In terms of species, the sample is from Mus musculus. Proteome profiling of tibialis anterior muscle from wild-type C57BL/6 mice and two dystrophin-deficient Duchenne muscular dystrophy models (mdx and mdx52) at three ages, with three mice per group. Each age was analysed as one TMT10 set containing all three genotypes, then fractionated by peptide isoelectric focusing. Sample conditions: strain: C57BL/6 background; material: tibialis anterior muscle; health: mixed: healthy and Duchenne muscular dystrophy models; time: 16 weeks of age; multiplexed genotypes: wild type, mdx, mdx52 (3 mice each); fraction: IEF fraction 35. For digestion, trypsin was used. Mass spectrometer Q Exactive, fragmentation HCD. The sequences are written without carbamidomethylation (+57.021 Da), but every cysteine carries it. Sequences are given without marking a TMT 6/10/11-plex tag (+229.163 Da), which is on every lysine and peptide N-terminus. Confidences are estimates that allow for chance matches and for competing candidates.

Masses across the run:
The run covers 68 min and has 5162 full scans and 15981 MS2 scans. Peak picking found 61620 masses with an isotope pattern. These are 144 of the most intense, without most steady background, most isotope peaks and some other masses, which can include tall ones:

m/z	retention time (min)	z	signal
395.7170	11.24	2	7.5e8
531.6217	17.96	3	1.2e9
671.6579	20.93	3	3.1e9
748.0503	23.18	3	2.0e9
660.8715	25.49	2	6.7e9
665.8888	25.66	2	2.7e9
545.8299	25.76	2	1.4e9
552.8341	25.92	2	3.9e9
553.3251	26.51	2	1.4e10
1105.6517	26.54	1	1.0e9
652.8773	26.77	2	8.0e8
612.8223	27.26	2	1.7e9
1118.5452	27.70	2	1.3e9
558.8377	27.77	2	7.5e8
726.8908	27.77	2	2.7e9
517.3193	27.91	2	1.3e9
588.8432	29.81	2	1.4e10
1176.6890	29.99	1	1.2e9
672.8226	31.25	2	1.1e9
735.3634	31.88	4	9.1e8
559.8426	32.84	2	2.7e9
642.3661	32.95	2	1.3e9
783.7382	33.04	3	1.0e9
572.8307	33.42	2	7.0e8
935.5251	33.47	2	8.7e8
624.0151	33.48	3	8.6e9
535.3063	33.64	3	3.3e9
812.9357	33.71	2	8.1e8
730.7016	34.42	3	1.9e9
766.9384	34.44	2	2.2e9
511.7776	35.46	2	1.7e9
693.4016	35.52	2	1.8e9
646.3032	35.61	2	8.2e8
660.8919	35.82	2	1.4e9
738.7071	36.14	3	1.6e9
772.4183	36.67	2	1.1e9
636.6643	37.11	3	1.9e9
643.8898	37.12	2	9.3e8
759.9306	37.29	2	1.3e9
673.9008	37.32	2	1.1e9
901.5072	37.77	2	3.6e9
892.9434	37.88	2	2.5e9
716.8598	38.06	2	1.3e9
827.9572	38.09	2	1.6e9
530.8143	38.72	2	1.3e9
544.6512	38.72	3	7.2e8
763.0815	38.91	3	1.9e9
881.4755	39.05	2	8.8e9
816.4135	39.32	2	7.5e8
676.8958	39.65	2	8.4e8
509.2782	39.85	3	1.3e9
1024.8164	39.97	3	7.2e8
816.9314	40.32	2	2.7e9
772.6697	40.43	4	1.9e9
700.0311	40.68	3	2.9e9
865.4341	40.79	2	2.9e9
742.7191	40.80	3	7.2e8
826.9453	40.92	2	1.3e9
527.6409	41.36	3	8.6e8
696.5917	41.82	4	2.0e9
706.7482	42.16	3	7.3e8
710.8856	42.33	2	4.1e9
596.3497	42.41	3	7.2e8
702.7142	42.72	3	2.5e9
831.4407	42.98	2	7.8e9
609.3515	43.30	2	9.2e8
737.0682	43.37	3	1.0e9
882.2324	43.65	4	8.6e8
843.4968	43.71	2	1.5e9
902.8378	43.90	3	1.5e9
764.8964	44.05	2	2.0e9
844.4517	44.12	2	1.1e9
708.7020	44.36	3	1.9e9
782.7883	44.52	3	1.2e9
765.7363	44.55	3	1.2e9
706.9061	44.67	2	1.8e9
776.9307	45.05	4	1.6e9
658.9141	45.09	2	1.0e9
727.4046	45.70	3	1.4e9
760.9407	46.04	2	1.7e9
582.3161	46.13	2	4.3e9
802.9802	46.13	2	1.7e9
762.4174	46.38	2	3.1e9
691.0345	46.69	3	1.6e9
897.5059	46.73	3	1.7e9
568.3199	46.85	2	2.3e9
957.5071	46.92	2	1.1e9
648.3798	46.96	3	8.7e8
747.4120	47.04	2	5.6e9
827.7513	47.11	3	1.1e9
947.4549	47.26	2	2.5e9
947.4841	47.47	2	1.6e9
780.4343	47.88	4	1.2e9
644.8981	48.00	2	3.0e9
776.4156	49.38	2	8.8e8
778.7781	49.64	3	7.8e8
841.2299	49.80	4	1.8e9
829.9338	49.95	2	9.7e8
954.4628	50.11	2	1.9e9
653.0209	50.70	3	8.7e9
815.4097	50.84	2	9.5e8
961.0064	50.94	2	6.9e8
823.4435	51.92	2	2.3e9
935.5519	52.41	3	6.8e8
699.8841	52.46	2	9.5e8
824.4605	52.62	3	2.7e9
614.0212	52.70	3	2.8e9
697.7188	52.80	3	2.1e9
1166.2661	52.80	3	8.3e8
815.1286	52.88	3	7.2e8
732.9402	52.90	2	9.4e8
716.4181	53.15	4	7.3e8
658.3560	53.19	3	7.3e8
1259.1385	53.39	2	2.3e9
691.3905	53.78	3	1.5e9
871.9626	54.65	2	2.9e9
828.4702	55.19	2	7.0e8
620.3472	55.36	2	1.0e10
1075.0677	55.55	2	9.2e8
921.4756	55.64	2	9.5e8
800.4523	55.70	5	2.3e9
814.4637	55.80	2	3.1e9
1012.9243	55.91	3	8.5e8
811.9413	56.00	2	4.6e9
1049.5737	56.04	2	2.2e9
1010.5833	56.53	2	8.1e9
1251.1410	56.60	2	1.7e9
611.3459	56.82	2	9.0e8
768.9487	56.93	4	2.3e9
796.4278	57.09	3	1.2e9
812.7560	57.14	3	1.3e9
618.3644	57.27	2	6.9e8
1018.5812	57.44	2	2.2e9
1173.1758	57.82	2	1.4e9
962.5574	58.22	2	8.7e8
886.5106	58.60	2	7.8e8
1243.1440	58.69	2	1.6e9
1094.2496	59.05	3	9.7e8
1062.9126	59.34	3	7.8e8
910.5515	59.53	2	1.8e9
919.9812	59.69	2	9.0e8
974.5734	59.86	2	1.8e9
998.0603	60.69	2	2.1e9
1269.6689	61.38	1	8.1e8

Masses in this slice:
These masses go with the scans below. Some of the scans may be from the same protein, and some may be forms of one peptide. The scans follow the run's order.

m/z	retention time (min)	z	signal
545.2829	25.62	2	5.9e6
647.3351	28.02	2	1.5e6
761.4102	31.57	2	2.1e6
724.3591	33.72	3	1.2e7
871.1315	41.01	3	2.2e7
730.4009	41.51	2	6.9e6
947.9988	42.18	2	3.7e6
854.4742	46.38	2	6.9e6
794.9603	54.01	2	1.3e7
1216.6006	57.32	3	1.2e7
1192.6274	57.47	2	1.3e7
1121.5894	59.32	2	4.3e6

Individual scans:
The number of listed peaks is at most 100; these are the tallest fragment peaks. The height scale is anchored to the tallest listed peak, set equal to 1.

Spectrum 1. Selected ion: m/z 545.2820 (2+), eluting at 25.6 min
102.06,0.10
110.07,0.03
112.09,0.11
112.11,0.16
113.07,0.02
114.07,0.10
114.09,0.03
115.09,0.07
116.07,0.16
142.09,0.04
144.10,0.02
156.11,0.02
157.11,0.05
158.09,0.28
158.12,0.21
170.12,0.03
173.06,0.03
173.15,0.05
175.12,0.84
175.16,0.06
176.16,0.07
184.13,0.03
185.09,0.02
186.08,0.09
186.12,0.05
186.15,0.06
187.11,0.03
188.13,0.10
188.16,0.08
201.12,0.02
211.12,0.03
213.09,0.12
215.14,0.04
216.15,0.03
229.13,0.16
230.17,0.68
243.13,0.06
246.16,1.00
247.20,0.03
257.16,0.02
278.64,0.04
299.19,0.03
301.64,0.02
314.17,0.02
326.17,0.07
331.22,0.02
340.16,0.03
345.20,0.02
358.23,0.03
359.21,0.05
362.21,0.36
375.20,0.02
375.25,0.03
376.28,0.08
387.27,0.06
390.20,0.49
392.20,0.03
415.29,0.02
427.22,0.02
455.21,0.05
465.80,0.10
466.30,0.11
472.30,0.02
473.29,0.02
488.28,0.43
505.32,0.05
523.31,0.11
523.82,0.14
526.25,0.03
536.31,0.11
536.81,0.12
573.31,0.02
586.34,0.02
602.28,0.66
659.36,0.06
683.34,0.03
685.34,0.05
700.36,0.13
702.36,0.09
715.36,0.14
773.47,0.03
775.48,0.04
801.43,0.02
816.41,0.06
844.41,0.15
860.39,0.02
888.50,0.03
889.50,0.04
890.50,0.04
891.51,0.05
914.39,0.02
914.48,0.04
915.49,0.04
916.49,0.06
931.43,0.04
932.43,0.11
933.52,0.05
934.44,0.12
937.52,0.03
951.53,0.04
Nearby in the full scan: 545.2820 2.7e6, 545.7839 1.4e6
Candidates, best first:
1. CPDLEAR (high, 95%)
Source protein: Mitogen-activated protein kinase kinase kinase kinase 5 (Map4k5, Q8BPM2)
What each peak is:
102.06,imm E
112.09,imm R-NH3
157.11,y1-H2O
158.09,y1-NH3
175.12,y1
185.09,internal PD-CO
213.09,internal PD
215.14,internal LE-CO
229.13,y2-NH3
230.17,tag ion
243.13,internal LE
246.16,y2
314.17,internal LEA
326.17,internal PDL
362.21,a1
375.20,y3
390.20,b1
455.21,internal PDLE
488.28,y4
526.25,internal PDLEA
602.28,b3
683.34,y6-NH3
700.36,y6
715.36,b4
816.41,a5
844.41,b5

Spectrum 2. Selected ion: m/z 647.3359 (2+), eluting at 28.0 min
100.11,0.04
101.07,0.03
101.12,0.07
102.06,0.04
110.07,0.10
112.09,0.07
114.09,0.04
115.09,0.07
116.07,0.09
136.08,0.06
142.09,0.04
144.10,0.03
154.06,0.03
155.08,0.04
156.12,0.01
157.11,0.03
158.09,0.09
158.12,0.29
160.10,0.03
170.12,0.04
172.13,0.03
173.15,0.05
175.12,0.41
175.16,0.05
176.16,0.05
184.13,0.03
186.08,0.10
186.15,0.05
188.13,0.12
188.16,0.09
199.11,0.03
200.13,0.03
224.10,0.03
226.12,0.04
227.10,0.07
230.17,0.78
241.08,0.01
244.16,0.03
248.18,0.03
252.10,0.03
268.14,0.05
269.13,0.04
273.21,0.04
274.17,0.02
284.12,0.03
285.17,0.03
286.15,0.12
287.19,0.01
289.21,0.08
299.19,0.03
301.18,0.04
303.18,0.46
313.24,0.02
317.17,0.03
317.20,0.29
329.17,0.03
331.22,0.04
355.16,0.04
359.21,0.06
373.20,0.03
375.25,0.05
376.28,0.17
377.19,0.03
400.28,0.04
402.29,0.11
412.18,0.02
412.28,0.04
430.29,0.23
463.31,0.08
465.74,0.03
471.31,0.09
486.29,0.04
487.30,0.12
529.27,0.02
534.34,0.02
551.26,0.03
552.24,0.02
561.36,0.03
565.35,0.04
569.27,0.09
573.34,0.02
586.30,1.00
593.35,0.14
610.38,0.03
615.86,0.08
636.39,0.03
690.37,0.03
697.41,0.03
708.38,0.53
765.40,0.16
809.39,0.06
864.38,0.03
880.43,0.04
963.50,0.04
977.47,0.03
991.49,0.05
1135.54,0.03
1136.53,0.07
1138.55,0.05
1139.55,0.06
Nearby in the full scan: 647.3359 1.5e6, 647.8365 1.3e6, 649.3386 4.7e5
Candidates, best first:
1. SIYDGPEQR (very high, 99%)
Source protein: Electron transfer flavoprotein-ubiquinone oxidoreductase, mitochondrial (Etfdh, Q921G7)
What each peak is:
101.07,imm Q
102.06,imm E
112.09,imm R-NH3
136.08,imm Y
155.08,internal GP
157.11,y1-H2O
158.09,y1-NH3
175.12,y1
199.11,internal PE-CO
227.10,internal PE
230.17,tag ion
284.12,internal GPE
285.17,y2-H2O
286.15,y2-NH3
289.21,a1
303.18,y2
317.20,b1
355.16,internal PEQ
402.29,a2
412.18,internal GPEQ
412.28,b2-H2O
430.29,b2
529.27,y4
565.35,a3
569.27,y5-NH3
586.30,y5
593.35,b3
690.37,b4-H2O
708.38,b4
765.40,b5
864.38,y7
963.50,a7
977.47,y8
991.49,b7

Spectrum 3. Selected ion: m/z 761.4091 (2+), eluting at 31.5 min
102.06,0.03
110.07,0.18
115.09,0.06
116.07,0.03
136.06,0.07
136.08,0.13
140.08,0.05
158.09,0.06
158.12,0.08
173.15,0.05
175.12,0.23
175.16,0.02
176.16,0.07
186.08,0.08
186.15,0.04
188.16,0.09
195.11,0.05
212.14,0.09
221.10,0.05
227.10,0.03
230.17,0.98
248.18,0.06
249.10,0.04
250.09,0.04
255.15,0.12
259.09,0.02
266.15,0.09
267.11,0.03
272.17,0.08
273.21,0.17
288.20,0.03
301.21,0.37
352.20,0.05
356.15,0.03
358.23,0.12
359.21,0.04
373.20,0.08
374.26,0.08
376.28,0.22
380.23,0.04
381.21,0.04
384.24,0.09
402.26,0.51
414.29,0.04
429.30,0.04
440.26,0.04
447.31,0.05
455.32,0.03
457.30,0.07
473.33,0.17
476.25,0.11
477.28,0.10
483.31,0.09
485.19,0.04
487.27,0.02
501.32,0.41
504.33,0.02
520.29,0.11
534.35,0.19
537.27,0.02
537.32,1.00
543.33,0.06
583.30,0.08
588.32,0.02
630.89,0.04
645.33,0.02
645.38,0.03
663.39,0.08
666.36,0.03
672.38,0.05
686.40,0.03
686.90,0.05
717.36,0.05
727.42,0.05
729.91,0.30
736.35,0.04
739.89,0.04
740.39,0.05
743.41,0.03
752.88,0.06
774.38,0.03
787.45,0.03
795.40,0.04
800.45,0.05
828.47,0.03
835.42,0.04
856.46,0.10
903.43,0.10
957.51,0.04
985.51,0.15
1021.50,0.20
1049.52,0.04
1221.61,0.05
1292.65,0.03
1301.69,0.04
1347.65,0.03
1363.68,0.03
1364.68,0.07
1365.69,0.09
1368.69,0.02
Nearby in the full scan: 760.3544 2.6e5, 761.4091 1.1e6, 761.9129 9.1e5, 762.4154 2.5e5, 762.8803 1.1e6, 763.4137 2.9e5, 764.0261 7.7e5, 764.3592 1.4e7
Candidates, best first:
1. ATVPEEEPPAPR (very high, 99%)
Source protein: Junctophilin-2 (Jph2, Q9ET78)
What each peak is:
102.06,imm E
158.09,y1-NH3
175.12,y1
195.11,internal PP
227.10,internal PE
230.17,tag ion
255.15,y2-NH3
259.09,internal EE
266.15,internal PPA
272.17,y2
273.21,a1
301.21,b1
356.15,internal PEE
374.26,a2
384.24,b2-H2O
402.26,b2
440.26,y4
473.33,a3
483.31,b3-H2O
485.19,internal PEEE
501.32,b3
520.29,y5-NH3
537.32,y5
666.36,y6
727.42,b5
795.40,y7
828.47,a6
856.46,b6
957.51,a7
985.51,b7
1021.50,y9
1221.61,y11

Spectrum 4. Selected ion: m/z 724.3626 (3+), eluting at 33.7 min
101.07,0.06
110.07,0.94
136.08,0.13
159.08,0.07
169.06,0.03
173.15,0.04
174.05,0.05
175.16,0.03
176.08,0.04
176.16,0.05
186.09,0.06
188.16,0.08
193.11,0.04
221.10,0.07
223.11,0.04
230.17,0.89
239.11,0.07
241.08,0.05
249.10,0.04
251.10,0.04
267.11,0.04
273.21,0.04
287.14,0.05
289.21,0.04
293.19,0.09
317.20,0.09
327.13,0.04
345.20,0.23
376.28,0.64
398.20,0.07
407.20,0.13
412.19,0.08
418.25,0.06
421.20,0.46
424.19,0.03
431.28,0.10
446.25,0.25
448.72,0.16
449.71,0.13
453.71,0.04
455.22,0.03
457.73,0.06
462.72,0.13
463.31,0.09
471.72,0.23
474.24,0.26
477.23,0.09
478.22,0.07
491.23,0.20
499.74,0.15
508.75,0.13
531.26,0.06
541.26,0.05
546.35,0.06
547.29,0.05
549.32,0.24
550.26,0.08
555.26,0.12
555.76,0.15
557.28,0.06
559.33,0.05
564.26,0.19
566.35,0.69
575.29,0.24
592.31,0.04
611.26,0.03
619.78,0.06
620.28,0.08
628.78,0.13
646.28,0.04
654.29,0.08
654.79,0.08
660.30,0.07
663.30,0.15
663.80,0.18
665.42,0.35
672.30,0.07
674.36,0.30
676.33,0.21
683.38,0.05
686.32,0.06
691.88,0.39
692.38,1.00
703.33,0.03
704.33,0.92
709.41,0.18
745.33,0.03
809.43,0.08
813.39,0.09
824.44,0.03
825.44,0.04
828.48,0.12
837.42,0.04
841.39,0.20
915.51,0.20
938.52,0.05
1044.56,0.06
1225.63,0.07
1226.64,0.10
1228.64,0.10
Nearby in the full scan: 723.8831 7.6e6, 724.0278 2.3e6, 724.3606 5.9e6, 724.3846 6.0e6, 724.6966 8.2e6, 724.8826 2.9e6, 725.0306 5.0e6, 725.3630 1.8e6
Candidates, best first:
1. DETEHTGQESYVW[+3.9949]K (high, 90%)
Source protein: Ryanodine receptor 1 (Ryr1, E9PZQ0) (or a close relative)
What each peak is:
101.07,imm Q
110.07,imm H
136.08,imm Y
159.08,internal TG
186.09,internal GQ
221.10,internal HT-H2O
223.11,internal SY-CO
230.17,tag ion
239.11,internal HT
249.10,internal EH-H2O
251.10,internal SY
267.11,internal EH
287.14,internal TGQ
317.20,a1
345.20,b1
376.28,y1
412.19,b5-H2O++
421.20,b5++
424.19,internal HTGQ
446.25,a2
462.72,b6-H2O++
471.72,b6++
474.24,b2
491.23,b7-H2O++
547.29,a3
549.32,y2-NH3
555.26,b8-H2O++
555.76,b8-H2O++ iso1
557.28,b3-H2O
564.26,b8++
566.35,y2
575.29,b3
619.78,b9-H2O++
620.28,b9-H2O++ iso1
628.78,b9++
663.30,b10-H2O++
663.80,b10-H2O++ iso1
665.42,y3
672.30,b10++
676.33,a4
686.32,b4-H2O
704.33,b4
813.39,a5
828.48,y4
841.39,b5
915.51,y5
1044.56,y6

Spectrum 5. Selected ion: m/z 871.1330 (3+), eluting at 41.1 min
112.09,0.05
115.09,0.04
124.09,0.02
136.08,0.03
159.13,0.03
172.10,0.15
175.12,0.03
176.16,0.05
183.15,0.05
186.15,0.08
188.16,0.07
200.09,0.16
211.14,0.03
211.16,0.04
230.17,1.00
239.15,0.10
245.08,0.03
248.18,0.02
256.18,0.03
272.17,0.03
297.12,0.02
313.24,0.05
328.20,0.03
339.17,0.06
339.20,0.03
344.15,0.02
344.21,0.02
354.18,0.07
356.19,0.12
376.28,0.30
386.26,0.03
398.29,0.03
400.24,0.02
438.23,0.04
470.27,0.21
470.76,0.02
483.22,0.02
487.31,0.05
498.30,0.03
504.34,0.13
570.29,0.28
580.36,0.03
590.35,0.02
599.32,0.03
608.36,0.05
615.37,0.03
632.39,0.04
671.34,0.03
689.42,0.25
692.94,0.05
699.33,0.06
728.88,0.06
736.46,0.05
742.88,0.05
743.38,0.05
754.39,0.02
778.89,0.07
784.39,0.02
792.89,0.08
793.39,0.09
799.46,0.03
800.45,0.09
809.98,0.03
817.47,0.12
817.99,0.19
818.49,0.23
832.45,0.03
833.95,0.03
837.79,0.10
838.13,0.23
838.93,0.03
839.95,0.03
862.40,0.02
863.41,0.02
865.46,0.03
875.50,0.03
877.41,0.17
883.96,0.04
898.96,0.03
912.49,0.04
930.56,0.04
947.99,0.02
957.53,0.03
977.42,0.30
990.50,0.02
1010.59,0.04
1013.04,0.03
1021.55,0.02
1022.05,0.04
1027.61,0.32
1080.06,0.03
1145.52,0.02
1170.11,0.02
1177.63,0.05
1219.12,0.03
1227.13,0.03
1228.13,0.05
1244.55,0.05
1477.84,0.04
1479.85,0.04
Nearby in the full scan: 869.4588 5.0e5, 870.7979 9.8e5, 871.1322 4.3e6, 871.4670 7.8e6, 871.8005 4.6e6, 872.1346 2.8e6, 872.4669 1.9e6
Candidates, best first: no peptide assigned

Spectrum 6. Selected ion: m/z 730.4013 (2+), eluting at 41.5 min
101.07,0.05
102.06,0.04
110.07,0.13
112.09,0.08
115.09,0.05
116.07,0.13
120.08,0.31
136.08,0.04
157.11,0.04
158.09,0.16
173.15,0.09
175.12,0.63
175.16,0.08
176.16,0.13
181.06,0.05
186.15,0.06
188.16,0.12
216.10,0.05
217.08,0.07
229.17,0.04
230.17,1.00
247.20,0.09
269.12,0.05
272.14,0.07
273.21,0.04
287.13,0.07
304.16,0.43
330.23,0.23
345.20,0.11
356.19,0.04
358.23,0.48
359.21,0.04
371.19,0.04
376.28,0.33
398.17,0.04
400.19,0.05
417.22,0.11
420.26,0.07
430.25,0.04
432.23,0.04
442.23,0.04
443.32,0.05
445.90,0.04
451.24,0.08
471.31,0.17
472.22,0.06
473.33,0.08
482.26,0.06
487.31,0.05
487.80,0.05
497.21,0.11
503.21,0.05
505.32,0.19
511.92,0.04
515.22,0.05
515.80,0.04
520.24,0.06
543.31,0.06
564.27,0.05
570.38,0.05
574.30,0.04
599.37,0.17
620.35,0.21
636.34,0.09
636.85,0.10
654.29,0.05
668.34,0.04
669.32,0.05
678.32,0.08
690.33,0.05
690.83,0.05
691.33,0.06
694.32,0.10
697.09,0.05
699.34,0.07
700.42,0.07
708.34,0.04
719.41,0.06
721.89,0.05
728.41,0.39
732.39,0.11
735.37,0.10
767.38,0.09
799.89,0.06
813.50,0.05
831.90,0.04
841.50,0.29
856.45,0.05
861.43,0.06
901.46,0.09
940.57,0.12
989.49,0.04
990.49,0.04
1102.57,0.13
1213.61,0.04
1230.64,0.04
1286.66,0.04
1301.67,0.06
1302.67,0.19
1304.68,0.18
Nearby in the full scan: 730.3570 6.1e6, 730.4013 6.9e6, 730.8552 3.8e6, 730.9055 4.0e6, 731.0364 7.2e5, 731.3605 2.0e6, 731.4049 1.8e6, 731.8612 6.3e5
Candidates, best first:
1. QLQELVSEER (very high, 99%)
Source protein: Peptide chain release factor 1, mitochondrial (Mtrf1, Q8K126)
What each peak is:
101.07,imm Q
102.06,imm E
112.09,imm R-NH3
157.11,y1-H2O
158.09,y1-NH3
175.12,y1
230.17,tag ion
287.13,y2-NH3
304.16,y2
330.23,a1
358.23,b1
371.19,internal LQE
443.32,a2
471.31,b2
503.21,y4-NH3
520.24,y4
599.37,b3
700.42,a4
721.89,precursor-NH3++
728.41,b4
732.39,y6
813.50,a5
841.50,b5
861.43,y7
940.57,b6
989.49,y8
990.49,y8 iso1
1102.57,y9

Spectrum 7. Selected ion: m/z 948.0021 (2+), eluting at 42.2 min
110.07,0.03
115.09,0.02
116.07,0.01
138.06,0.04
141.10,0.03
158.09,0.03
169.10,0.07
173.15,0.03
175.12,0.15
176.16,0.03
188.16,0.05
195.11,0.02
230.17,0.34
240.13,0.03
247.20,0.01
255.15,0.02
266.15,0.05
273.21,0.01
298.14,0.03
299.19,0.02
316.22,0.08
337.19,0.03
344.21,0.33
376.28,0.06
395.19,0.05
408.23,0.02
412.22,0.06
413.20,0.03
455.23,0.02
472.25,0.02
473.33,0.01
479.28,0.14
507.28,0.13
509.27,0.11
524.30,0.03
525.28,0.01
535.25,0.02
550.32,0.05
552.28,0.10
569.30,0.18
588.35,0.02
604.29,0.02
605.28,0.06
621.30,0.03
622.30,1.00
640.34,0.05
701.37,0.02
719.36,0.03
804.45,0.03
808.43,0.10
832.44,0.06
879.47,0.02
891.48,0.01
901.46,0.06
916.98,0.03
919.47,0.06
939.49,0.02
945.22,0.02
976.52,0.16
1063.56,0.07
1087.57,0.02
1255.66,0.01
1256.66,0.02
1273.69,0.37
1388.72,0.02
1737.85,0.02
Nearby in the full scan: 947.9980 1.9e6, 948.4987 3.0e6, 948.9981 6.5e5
Candidates, best first:
1. NYDPLSPAPAAPPAER (very high, 99%)
Source protein: Protein mono-ADP-ribosyltransferase PARP4 (Parp4, E9PYK3)
What each peak is:
141.10,internal PA-CO
158.09,y1-NH3
169.10,internal PA
175.12,y1
195.11,internal PP
230.17,tag ion
240.13,internal APA
266.15,internal PAP
298.14,internal PAE
316.22,a1
337.19,internal PAPA
344.21,b1
395.19,internal PPAE
408.23,internal PAPAA
413.20,internal DPLS
455.23,y4-NH3
472.25,y4
479.28,a2
507.28,b2
552.28,y5-NH3
569.30,y5
604.29,b3-H2O
605.28,b3-NH3
622.30,b3
640.34,y6
719.36,b4
804.45,a5
808.43,y8
832.44,b5
879.47,y9
891.48,a6
901.46,b6-H2O
919.47,b6
939.49,precursor-NH3++
976.52,y10
1063.56,y11
1087.57,b8
1255.66,b10
1256.66,y13-NH3
1273.69,y13
1388.72,y14

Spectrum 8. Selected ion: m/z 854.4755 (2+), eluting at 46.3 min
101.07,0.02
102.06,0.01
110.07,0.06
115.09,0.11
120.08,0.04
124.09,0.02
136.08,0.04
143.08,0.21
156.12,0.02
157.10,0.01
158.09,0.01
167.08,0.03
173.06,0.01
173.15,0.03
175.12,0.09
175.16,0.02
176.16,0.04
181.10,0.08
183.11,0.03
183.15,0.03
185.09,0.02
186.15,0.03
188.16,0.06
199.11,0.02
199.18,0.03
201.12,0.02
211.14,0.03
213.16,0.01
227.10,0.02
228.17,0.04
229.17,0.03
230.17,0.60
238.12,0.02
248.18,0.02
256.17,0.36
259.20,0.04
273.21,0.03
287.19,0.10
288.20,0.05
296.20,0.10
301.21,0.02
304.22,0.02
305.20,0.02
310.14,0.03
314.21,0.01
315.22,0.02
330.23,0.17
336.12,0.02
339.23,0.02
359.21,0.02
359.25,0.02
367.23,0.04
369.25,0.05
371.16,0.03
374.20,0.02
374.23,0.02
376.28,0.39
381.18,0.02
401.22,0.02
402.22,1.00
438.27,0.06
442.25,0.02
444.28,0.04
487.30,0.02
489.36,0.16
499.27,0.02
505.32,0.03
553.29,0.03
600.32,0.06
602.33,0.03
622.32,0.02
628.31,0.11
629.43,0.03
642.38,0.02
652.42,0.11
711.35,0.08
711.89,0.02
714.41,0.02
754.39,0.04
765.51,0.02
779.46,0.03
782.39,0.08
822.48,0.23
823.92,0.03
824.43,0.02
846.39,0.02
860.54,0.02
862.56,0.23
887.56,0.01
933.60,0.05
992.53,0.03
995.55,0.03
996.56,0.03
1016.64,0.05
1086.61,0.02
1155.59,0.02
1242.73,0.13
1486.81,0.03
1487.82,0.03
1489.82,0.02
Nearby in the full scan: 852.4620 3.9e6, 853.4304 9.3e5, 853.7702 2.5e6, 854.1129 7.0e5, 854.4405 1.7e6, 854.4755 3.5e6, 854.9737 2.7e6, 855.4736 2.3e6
Candidates, best first:
1. GDPEM[+15.9949]APLYLK (very high, 99%)
Source protein: E3 ubiquitin-protein ligase HECTD1 (Hectd1, Q69ZR2)
What each peak is:
102.06,imm E
136.08,imm Y
230.17,tag ion
259.20,a1
287.19,b1
359.25,y1-NH3
374.23,a2
376.28,y1
402.22,b2
489.36,y2
499.27,b3
600.32,a4
628.31,b4
652.42,y3
711.35,b5-CH4SO
765.51,y4
782.39,b6-CH4SO
822.48,precursor-CH4SO++
846.39,b6
862.56,y5
933.60,y6
992.53,b8-CH4SO
1016.64,y7-CH4SO
1155.59,b9-CH4SO
1242.73,y9-CH4SO

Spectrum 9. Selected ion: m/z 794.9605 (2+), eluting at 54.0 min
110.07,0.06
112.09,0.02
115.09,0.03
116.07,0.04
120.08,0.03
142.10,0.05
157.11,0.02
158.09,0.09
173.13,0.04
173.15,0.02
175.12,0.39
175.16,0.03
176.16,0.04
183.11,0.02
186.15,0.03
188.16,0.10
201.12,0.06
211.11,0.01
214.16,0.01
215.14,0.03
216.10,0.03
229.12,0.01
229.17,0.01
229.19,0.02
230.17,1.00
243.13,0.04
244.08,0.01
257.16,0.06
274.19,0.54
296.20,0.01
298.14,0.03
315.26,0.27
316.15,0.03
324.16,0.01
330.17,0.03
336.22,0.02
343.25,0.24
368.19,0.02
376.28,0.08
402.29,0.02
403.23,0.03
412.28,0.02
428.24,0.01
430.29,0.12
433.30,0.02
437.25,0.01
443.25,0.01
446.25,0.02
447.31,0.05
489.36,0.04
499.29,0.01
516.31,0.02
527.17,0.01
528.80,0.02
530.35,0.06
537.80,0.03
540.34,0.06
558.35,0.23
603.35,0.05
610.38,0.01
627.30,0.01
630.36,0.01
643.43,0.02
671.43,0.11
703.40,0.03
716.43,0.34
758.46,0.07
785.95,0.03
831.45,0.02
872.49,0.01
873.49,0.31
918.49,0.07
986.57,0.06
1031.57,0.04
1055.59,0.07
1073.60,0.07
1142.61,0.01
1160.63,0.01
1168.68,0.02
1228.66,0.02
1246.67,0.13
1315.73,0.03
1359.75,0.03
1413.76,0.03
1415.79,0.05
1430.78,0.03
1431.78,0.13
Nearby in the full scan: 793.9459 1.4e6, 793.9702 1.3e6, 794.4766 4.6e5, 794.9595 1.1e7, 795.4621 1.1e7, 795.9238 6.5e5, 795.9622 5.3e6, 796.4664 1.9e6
Candidates, best first:
1. ISQLSDLSLEVR (very high, 99%)
Source protein: Hemicentin-2 (Hmcn2, A2AJ76)
What each peak is:
112.09,imm R-NH3
157.11,y1-H2O
158.09,y1-NH3
173.13,internal LS-CO
175.12,y1
183.11,internal LS-H2O
201.12,internal LS
215.14,internal LE-CO
216.10,internal SQ
229.12,internal DL
230.17,tag ion
243.13,internal LE
257.16,y2-NH3
274.19,y2
298.14,internal LSD-H2O
315.26,a1
316.15,internal LSD
330.17,internal SLE
343.25,b1
402.29,a2
403.23,y3
412.28,b2-H2O
430.29,b2
443.25,internal LSLE
499.29,y4-NH3
516.31,y4
530.35,a3
540.34,b3-H2O
558.35,b3
603.35,y5
643.43,a4
671.43,b4
716.43,y6
758.46,b5
785.95,precursor-H2O++
831.45,y7
873.49,b6
918.49,y8
986.57,b7
1031.57,y9
1055.59,b8-H2O
1073.60,b8
1142.61,y10-NH3
1168.68,b9-H2O
1228.66,y11-H2O
1246.67,y11
1315.73,b10

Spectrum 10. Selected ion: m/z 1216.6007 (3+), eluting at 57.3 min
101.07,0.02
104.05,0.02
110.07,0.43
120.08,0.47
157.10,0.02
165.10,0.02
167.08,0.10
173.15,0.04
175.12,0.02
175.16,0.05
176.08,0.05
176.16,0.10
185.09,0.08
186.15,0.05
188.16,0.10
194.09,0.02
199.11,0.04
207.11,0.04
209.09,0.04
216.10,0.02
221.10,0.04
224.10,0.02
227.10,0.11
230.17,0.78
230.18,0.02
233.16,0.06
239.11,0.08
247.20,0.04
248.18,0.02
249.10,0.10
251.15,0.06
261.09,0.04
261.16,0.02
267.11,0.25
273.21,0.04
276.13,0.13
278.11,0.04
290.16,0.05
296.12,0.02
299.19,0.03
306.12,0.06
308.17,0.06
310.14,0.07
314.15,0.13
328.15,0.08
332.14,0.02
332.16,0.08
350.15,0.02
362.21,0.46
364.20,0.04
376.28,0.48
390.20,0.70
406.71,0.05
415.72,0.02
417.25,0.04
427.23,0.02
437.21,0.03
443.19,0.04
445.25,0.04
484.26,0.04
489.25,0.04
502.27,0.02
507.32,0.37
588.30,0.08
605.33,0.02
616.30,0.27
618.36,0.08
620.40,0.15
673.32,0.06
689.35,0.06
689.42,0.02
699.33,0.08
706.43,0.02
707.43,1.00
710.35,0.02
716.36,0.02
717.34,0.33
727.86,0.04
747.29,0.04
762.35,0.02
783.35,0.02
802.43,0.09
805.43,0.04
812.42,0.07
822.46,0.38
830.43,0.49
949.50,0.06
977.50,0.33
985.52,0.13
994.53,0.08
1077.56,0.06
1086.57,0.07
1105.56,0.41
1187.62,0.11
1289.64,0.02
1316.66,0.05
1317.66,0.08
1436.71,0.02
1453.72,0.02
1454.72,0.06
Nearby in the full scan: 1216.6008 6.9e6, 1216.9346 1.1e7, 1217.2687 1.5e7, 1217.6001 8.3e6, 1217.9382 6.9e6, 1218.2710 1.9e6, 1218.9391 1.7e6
Candidates, best first:
1. CPETLFQPSFIGMESAGIHETTYN[+0.9840]SIMK (very high, 99%)
Source protein: Actin, alpha skeletal muscle (Acta1, P68134) (or a close relative)
What each peak is:
101.07,imm Q
104.05,imm M
110.07,imm H
120.08,imm F
157.10,internal PS-CO
167.08,internal PS-H2O
185.09,internal PS
199.11,internal PE-CO
209.09,internal PE-H2O
216.10,internal SAG
227.10,internal PE
230.17,tag ion
233.16,internal LF-CO
239.11,internal HE-CO
249.10,internal HE-H2O
251.15,internal IH
261.09,internal ME
261.16,internal LF
267.11,internal HE
276.13,internal FQ
308.17,internal GIH
310.14,internal PET-H2O
314.15,internal PSF-H2O
328.15,internal PET
332.16,internal PSF
362.21,a1
376.28,y1
390.20,b1
437.21,internal GIHE
445.25,internal PSFI
484.26,y6-H2O++
502.27,internal PSFIG
507.32,y2
588.30,a3
616.30,b3
620.40,y3
689.35,a4
689.42,y4-H2O
699.33,b4-H2O
707.43,y4
716.36,internal PETLFQ
717.34,b4
802.43,a5
805.43,y5-NH3
812.42,y12++
822.46,y5
830.43,b5
949.50,a6
977.50,b6
985.52,y6
1077.56,a7
1086.57,y7
1105.56,b7
1187.62,y8
1289.64,b9
1316.66,y9
1317.66,y9 iso1
1436.71,b10
1453.72,y10

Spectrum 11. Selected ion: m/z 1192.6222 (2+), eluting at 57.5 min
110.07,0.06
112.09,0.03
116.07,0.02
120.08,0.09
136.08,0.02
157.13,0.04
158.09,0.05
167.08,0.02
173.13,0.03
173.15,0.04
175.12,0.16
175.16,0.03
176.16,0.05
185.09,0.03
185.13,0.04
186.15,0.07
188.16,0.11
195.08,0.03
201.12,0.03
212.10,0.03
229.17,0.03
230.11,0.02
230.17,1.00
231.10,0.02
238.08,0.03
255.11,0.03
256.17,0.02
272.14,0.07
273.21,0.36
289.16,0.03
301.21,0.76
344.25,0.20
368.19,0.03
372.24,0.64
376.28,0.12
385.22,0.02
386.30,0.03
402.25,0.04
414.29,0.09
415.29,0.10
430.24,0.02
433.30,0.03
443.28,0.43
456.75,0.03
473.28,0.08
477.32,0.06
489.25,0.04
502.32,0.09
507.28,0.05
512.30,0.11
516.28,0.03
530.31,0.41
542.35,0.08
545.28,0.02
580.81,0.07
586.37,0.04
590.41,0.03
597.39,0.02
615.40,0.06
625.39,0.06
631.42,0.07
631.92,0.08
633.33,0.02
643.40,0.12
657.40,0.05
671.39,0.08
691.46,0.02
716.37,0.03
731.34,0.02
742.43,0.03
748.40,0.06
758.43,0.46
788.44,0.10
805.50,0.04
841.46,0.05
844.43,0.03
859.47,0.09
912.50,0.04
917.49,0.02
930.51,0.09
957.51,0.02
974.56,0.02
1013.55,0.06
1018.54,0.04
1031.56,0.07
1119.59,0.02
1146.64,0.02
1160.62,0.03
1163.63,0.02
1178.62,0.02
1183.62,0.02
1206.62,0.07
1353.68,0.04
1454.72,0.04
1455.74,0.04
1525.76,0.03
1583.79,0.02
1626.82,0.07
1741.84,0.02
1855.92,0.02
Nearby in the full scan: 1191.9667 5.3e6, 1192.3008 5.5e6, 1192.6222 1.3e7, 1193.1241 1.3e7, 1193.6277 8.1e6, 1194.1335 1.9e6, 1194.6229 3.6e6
Candidates, best first:
1. AAASLDTATFSTTEMALALNR (very high, 99%)
Source protein: Ryanodine receptor 1 (Ryr1, E9PZQ0)
What each peak is:
112.09,imm R-NH3
120.08,imm F
157.13,internal AL-CO
158.09,y1-NH3
173.13,internal SL-CO
175.12,y1
185.13,internal AL
201.12,internal SL
212.10,internal AAS-H2O
230.11,internal AAS
230.17,tag ion
231.10,internal TE
256.17,internal ALA
272.14,y2-NH3
273.21,a1
289.16,y2
301.21,b1
344.25,a2
372.24,b2
385.22,y3-NH3
402.25,y3
415.29,a3
443.28,b3
473.28,y4
502.32,a4
512.30,b4-H2O
530.31,b4
586.37,y5
615.40,a5
625.39,b5-H2O
643.40,b5
657.40,y6
758.43,b6
788.44,y7
841.46,b7-H2O
859.47,b7
912.50,b8-H2O
917.49,y8
930.51,b8
1013.55,b9-H2O
1018.54,y9
1031.56,b9
1119.59,y10
1160.62,b10-H2O
1178.62,b10
1183.62,precursor-H2O++
1206.62,y11
1353.68,y12
1454.72,y13
1455.74,y13 iso1
1525.76,y14
1626.82,y15
1741.84,y16

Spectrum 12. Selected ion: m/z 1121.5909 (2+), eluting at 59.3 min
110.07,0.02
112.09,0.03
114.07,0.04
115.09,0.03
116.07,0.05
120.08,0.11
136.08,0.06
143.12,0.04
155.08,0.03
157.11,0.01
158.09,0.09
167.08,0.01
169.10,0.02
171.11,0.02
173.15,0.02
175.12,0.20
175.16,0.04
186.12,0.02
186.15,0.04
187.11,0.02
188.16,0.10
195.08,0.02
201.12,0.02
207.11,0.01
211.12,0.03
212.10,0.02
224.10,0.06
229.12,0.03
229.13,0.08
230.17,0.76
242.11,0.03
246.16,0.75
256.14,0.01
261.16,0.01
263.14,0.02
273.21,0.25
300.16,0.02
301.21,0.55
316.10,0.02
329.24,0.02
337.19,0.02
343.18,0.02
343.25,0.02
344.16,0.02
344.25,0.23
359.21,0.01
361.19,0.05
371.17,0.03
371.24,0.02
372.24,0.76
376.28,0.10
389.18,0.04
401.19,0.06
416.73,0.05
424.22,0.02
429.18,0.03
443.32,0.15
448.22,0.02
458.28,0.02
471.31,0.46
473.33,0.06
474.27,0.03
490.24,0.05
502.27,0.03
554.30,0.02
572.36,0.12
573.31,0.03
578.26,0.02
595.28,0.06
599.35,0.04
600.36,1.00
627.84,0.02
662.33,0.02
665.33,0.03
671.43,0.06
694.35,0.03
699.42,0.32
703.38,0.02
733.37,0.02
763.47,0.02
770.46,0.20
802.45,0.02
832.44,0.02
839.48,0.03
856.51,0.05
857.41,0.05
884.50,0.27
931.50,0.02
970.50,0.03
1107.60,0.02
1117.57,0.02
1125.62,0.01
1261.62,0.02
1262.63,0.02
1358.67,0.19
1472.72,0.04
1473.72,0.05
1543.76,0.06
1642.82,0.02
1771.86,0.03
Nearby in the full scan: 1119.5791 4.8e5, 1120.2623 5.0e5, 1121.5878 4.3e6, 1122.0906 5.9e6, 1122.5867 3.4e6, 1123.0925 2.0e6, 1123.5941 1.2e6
Candidates, best first:
1. AAVEVANPGSFIYVFSDAR (very high, 99%)
Source protein: Hemicentin-2 (Hmcn2, A2AJ76)
What each peak is:
112.09,imm R-NH3
120.08,imm F
136.08,imm Y
143.12,internal AV-CO
155.08,internal PG
157.11,y1-H2O
158.09,y1-NH3
171.11,internal AV
175.12,y1
201.12,internal VE-CO
212.10,internal NP
224.10,internal PGS-H2O
229.12,internal VE
229.13,y2-NH3
230.17,tag ion
242.11,internal PGS
246.16,y2
261.16,internal FI
263.14,internal YV
273.21,a1
300.16,internal AVE
301.21,b1
343.18,y3-H2O
344.16,y3-NH3
344.25,a2
361.19,y3
372.24,b2
389.18,internal PGSF
424.22,internal FIY
443.32,a3
448.22,y4
471.31,b3
502.27,internal PGSFI
572.36,a4
578.26,y5-NH3
595.28,y5
600.36,b4
665.33,internal PGSFIY
671.43,a5
694.35,y6
699.42,b5
770.46,b6
856.51,a7
857.41,y7
884.50,b7
970.50,y8
1107.60,b10-H2O
1117.57,y9
1125.62,b10
1261.62,y11
1262.63,y11 iso1
1358.67,y12
1472.72,y13
1473.72,y13 iso1
1543.76,y14
1642.82,y15
1771.86,y16

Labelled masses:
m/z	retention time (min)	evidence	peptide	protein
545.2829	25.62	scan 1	CPDLEAR	Map4k5
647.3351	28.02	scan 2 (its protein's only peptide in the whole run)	SIYDGPEQR	Etfdh (rests on one peptide)
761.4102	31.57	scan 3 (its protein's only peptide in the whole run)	ATVPEEEPPAPR	Jph2 (rests on one peptide)
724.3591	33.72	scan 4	DETEHTGQESYVW[+3.9949]K	Ryr1 (or a close relative)
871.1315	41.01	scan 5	unlabelled	-
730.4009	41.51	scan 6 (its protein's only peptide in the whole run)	QLQELVSEER	Mtrf1 (rests on one peptide)
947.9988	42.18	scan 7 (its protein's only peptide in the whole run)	NYDPLSPAPAAPPAER	Parp4 (rests on one peptide)
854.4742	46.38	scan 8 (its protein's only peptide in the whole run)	GDPEM[+15.9949]APLYLK	Hectd1 (rests on one peptide)
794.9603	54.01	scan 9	ISQLSDLSLEVR	Hmcn2
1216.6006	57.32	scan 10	CPETLFQPSFIGMESAGIHETTYN[+0.9840]SIMK	Acta1 (or a close relative)
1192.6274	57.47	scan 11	AAASLDTATFSTTEMALALNR	Ryr1
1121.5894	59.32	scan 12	AAVEVANPGSFIYVFSDAR	Hmcn2

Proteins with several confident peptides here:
- Scans 4 and 11: 2 peptides of Ryanodine receptor 1 (Ryr1, E9PZQ0). These scans cover residues 2533-2553 and 4997-5010 of its 5035 residues. 1 of the peptides could also come from a close relative.
- Scans 9 and 12: 2 peptides of Hemicentin-2 (Hmcn2, A2AJ76). These scans cover residues 126-144 and 565-576 of its 5100 residues.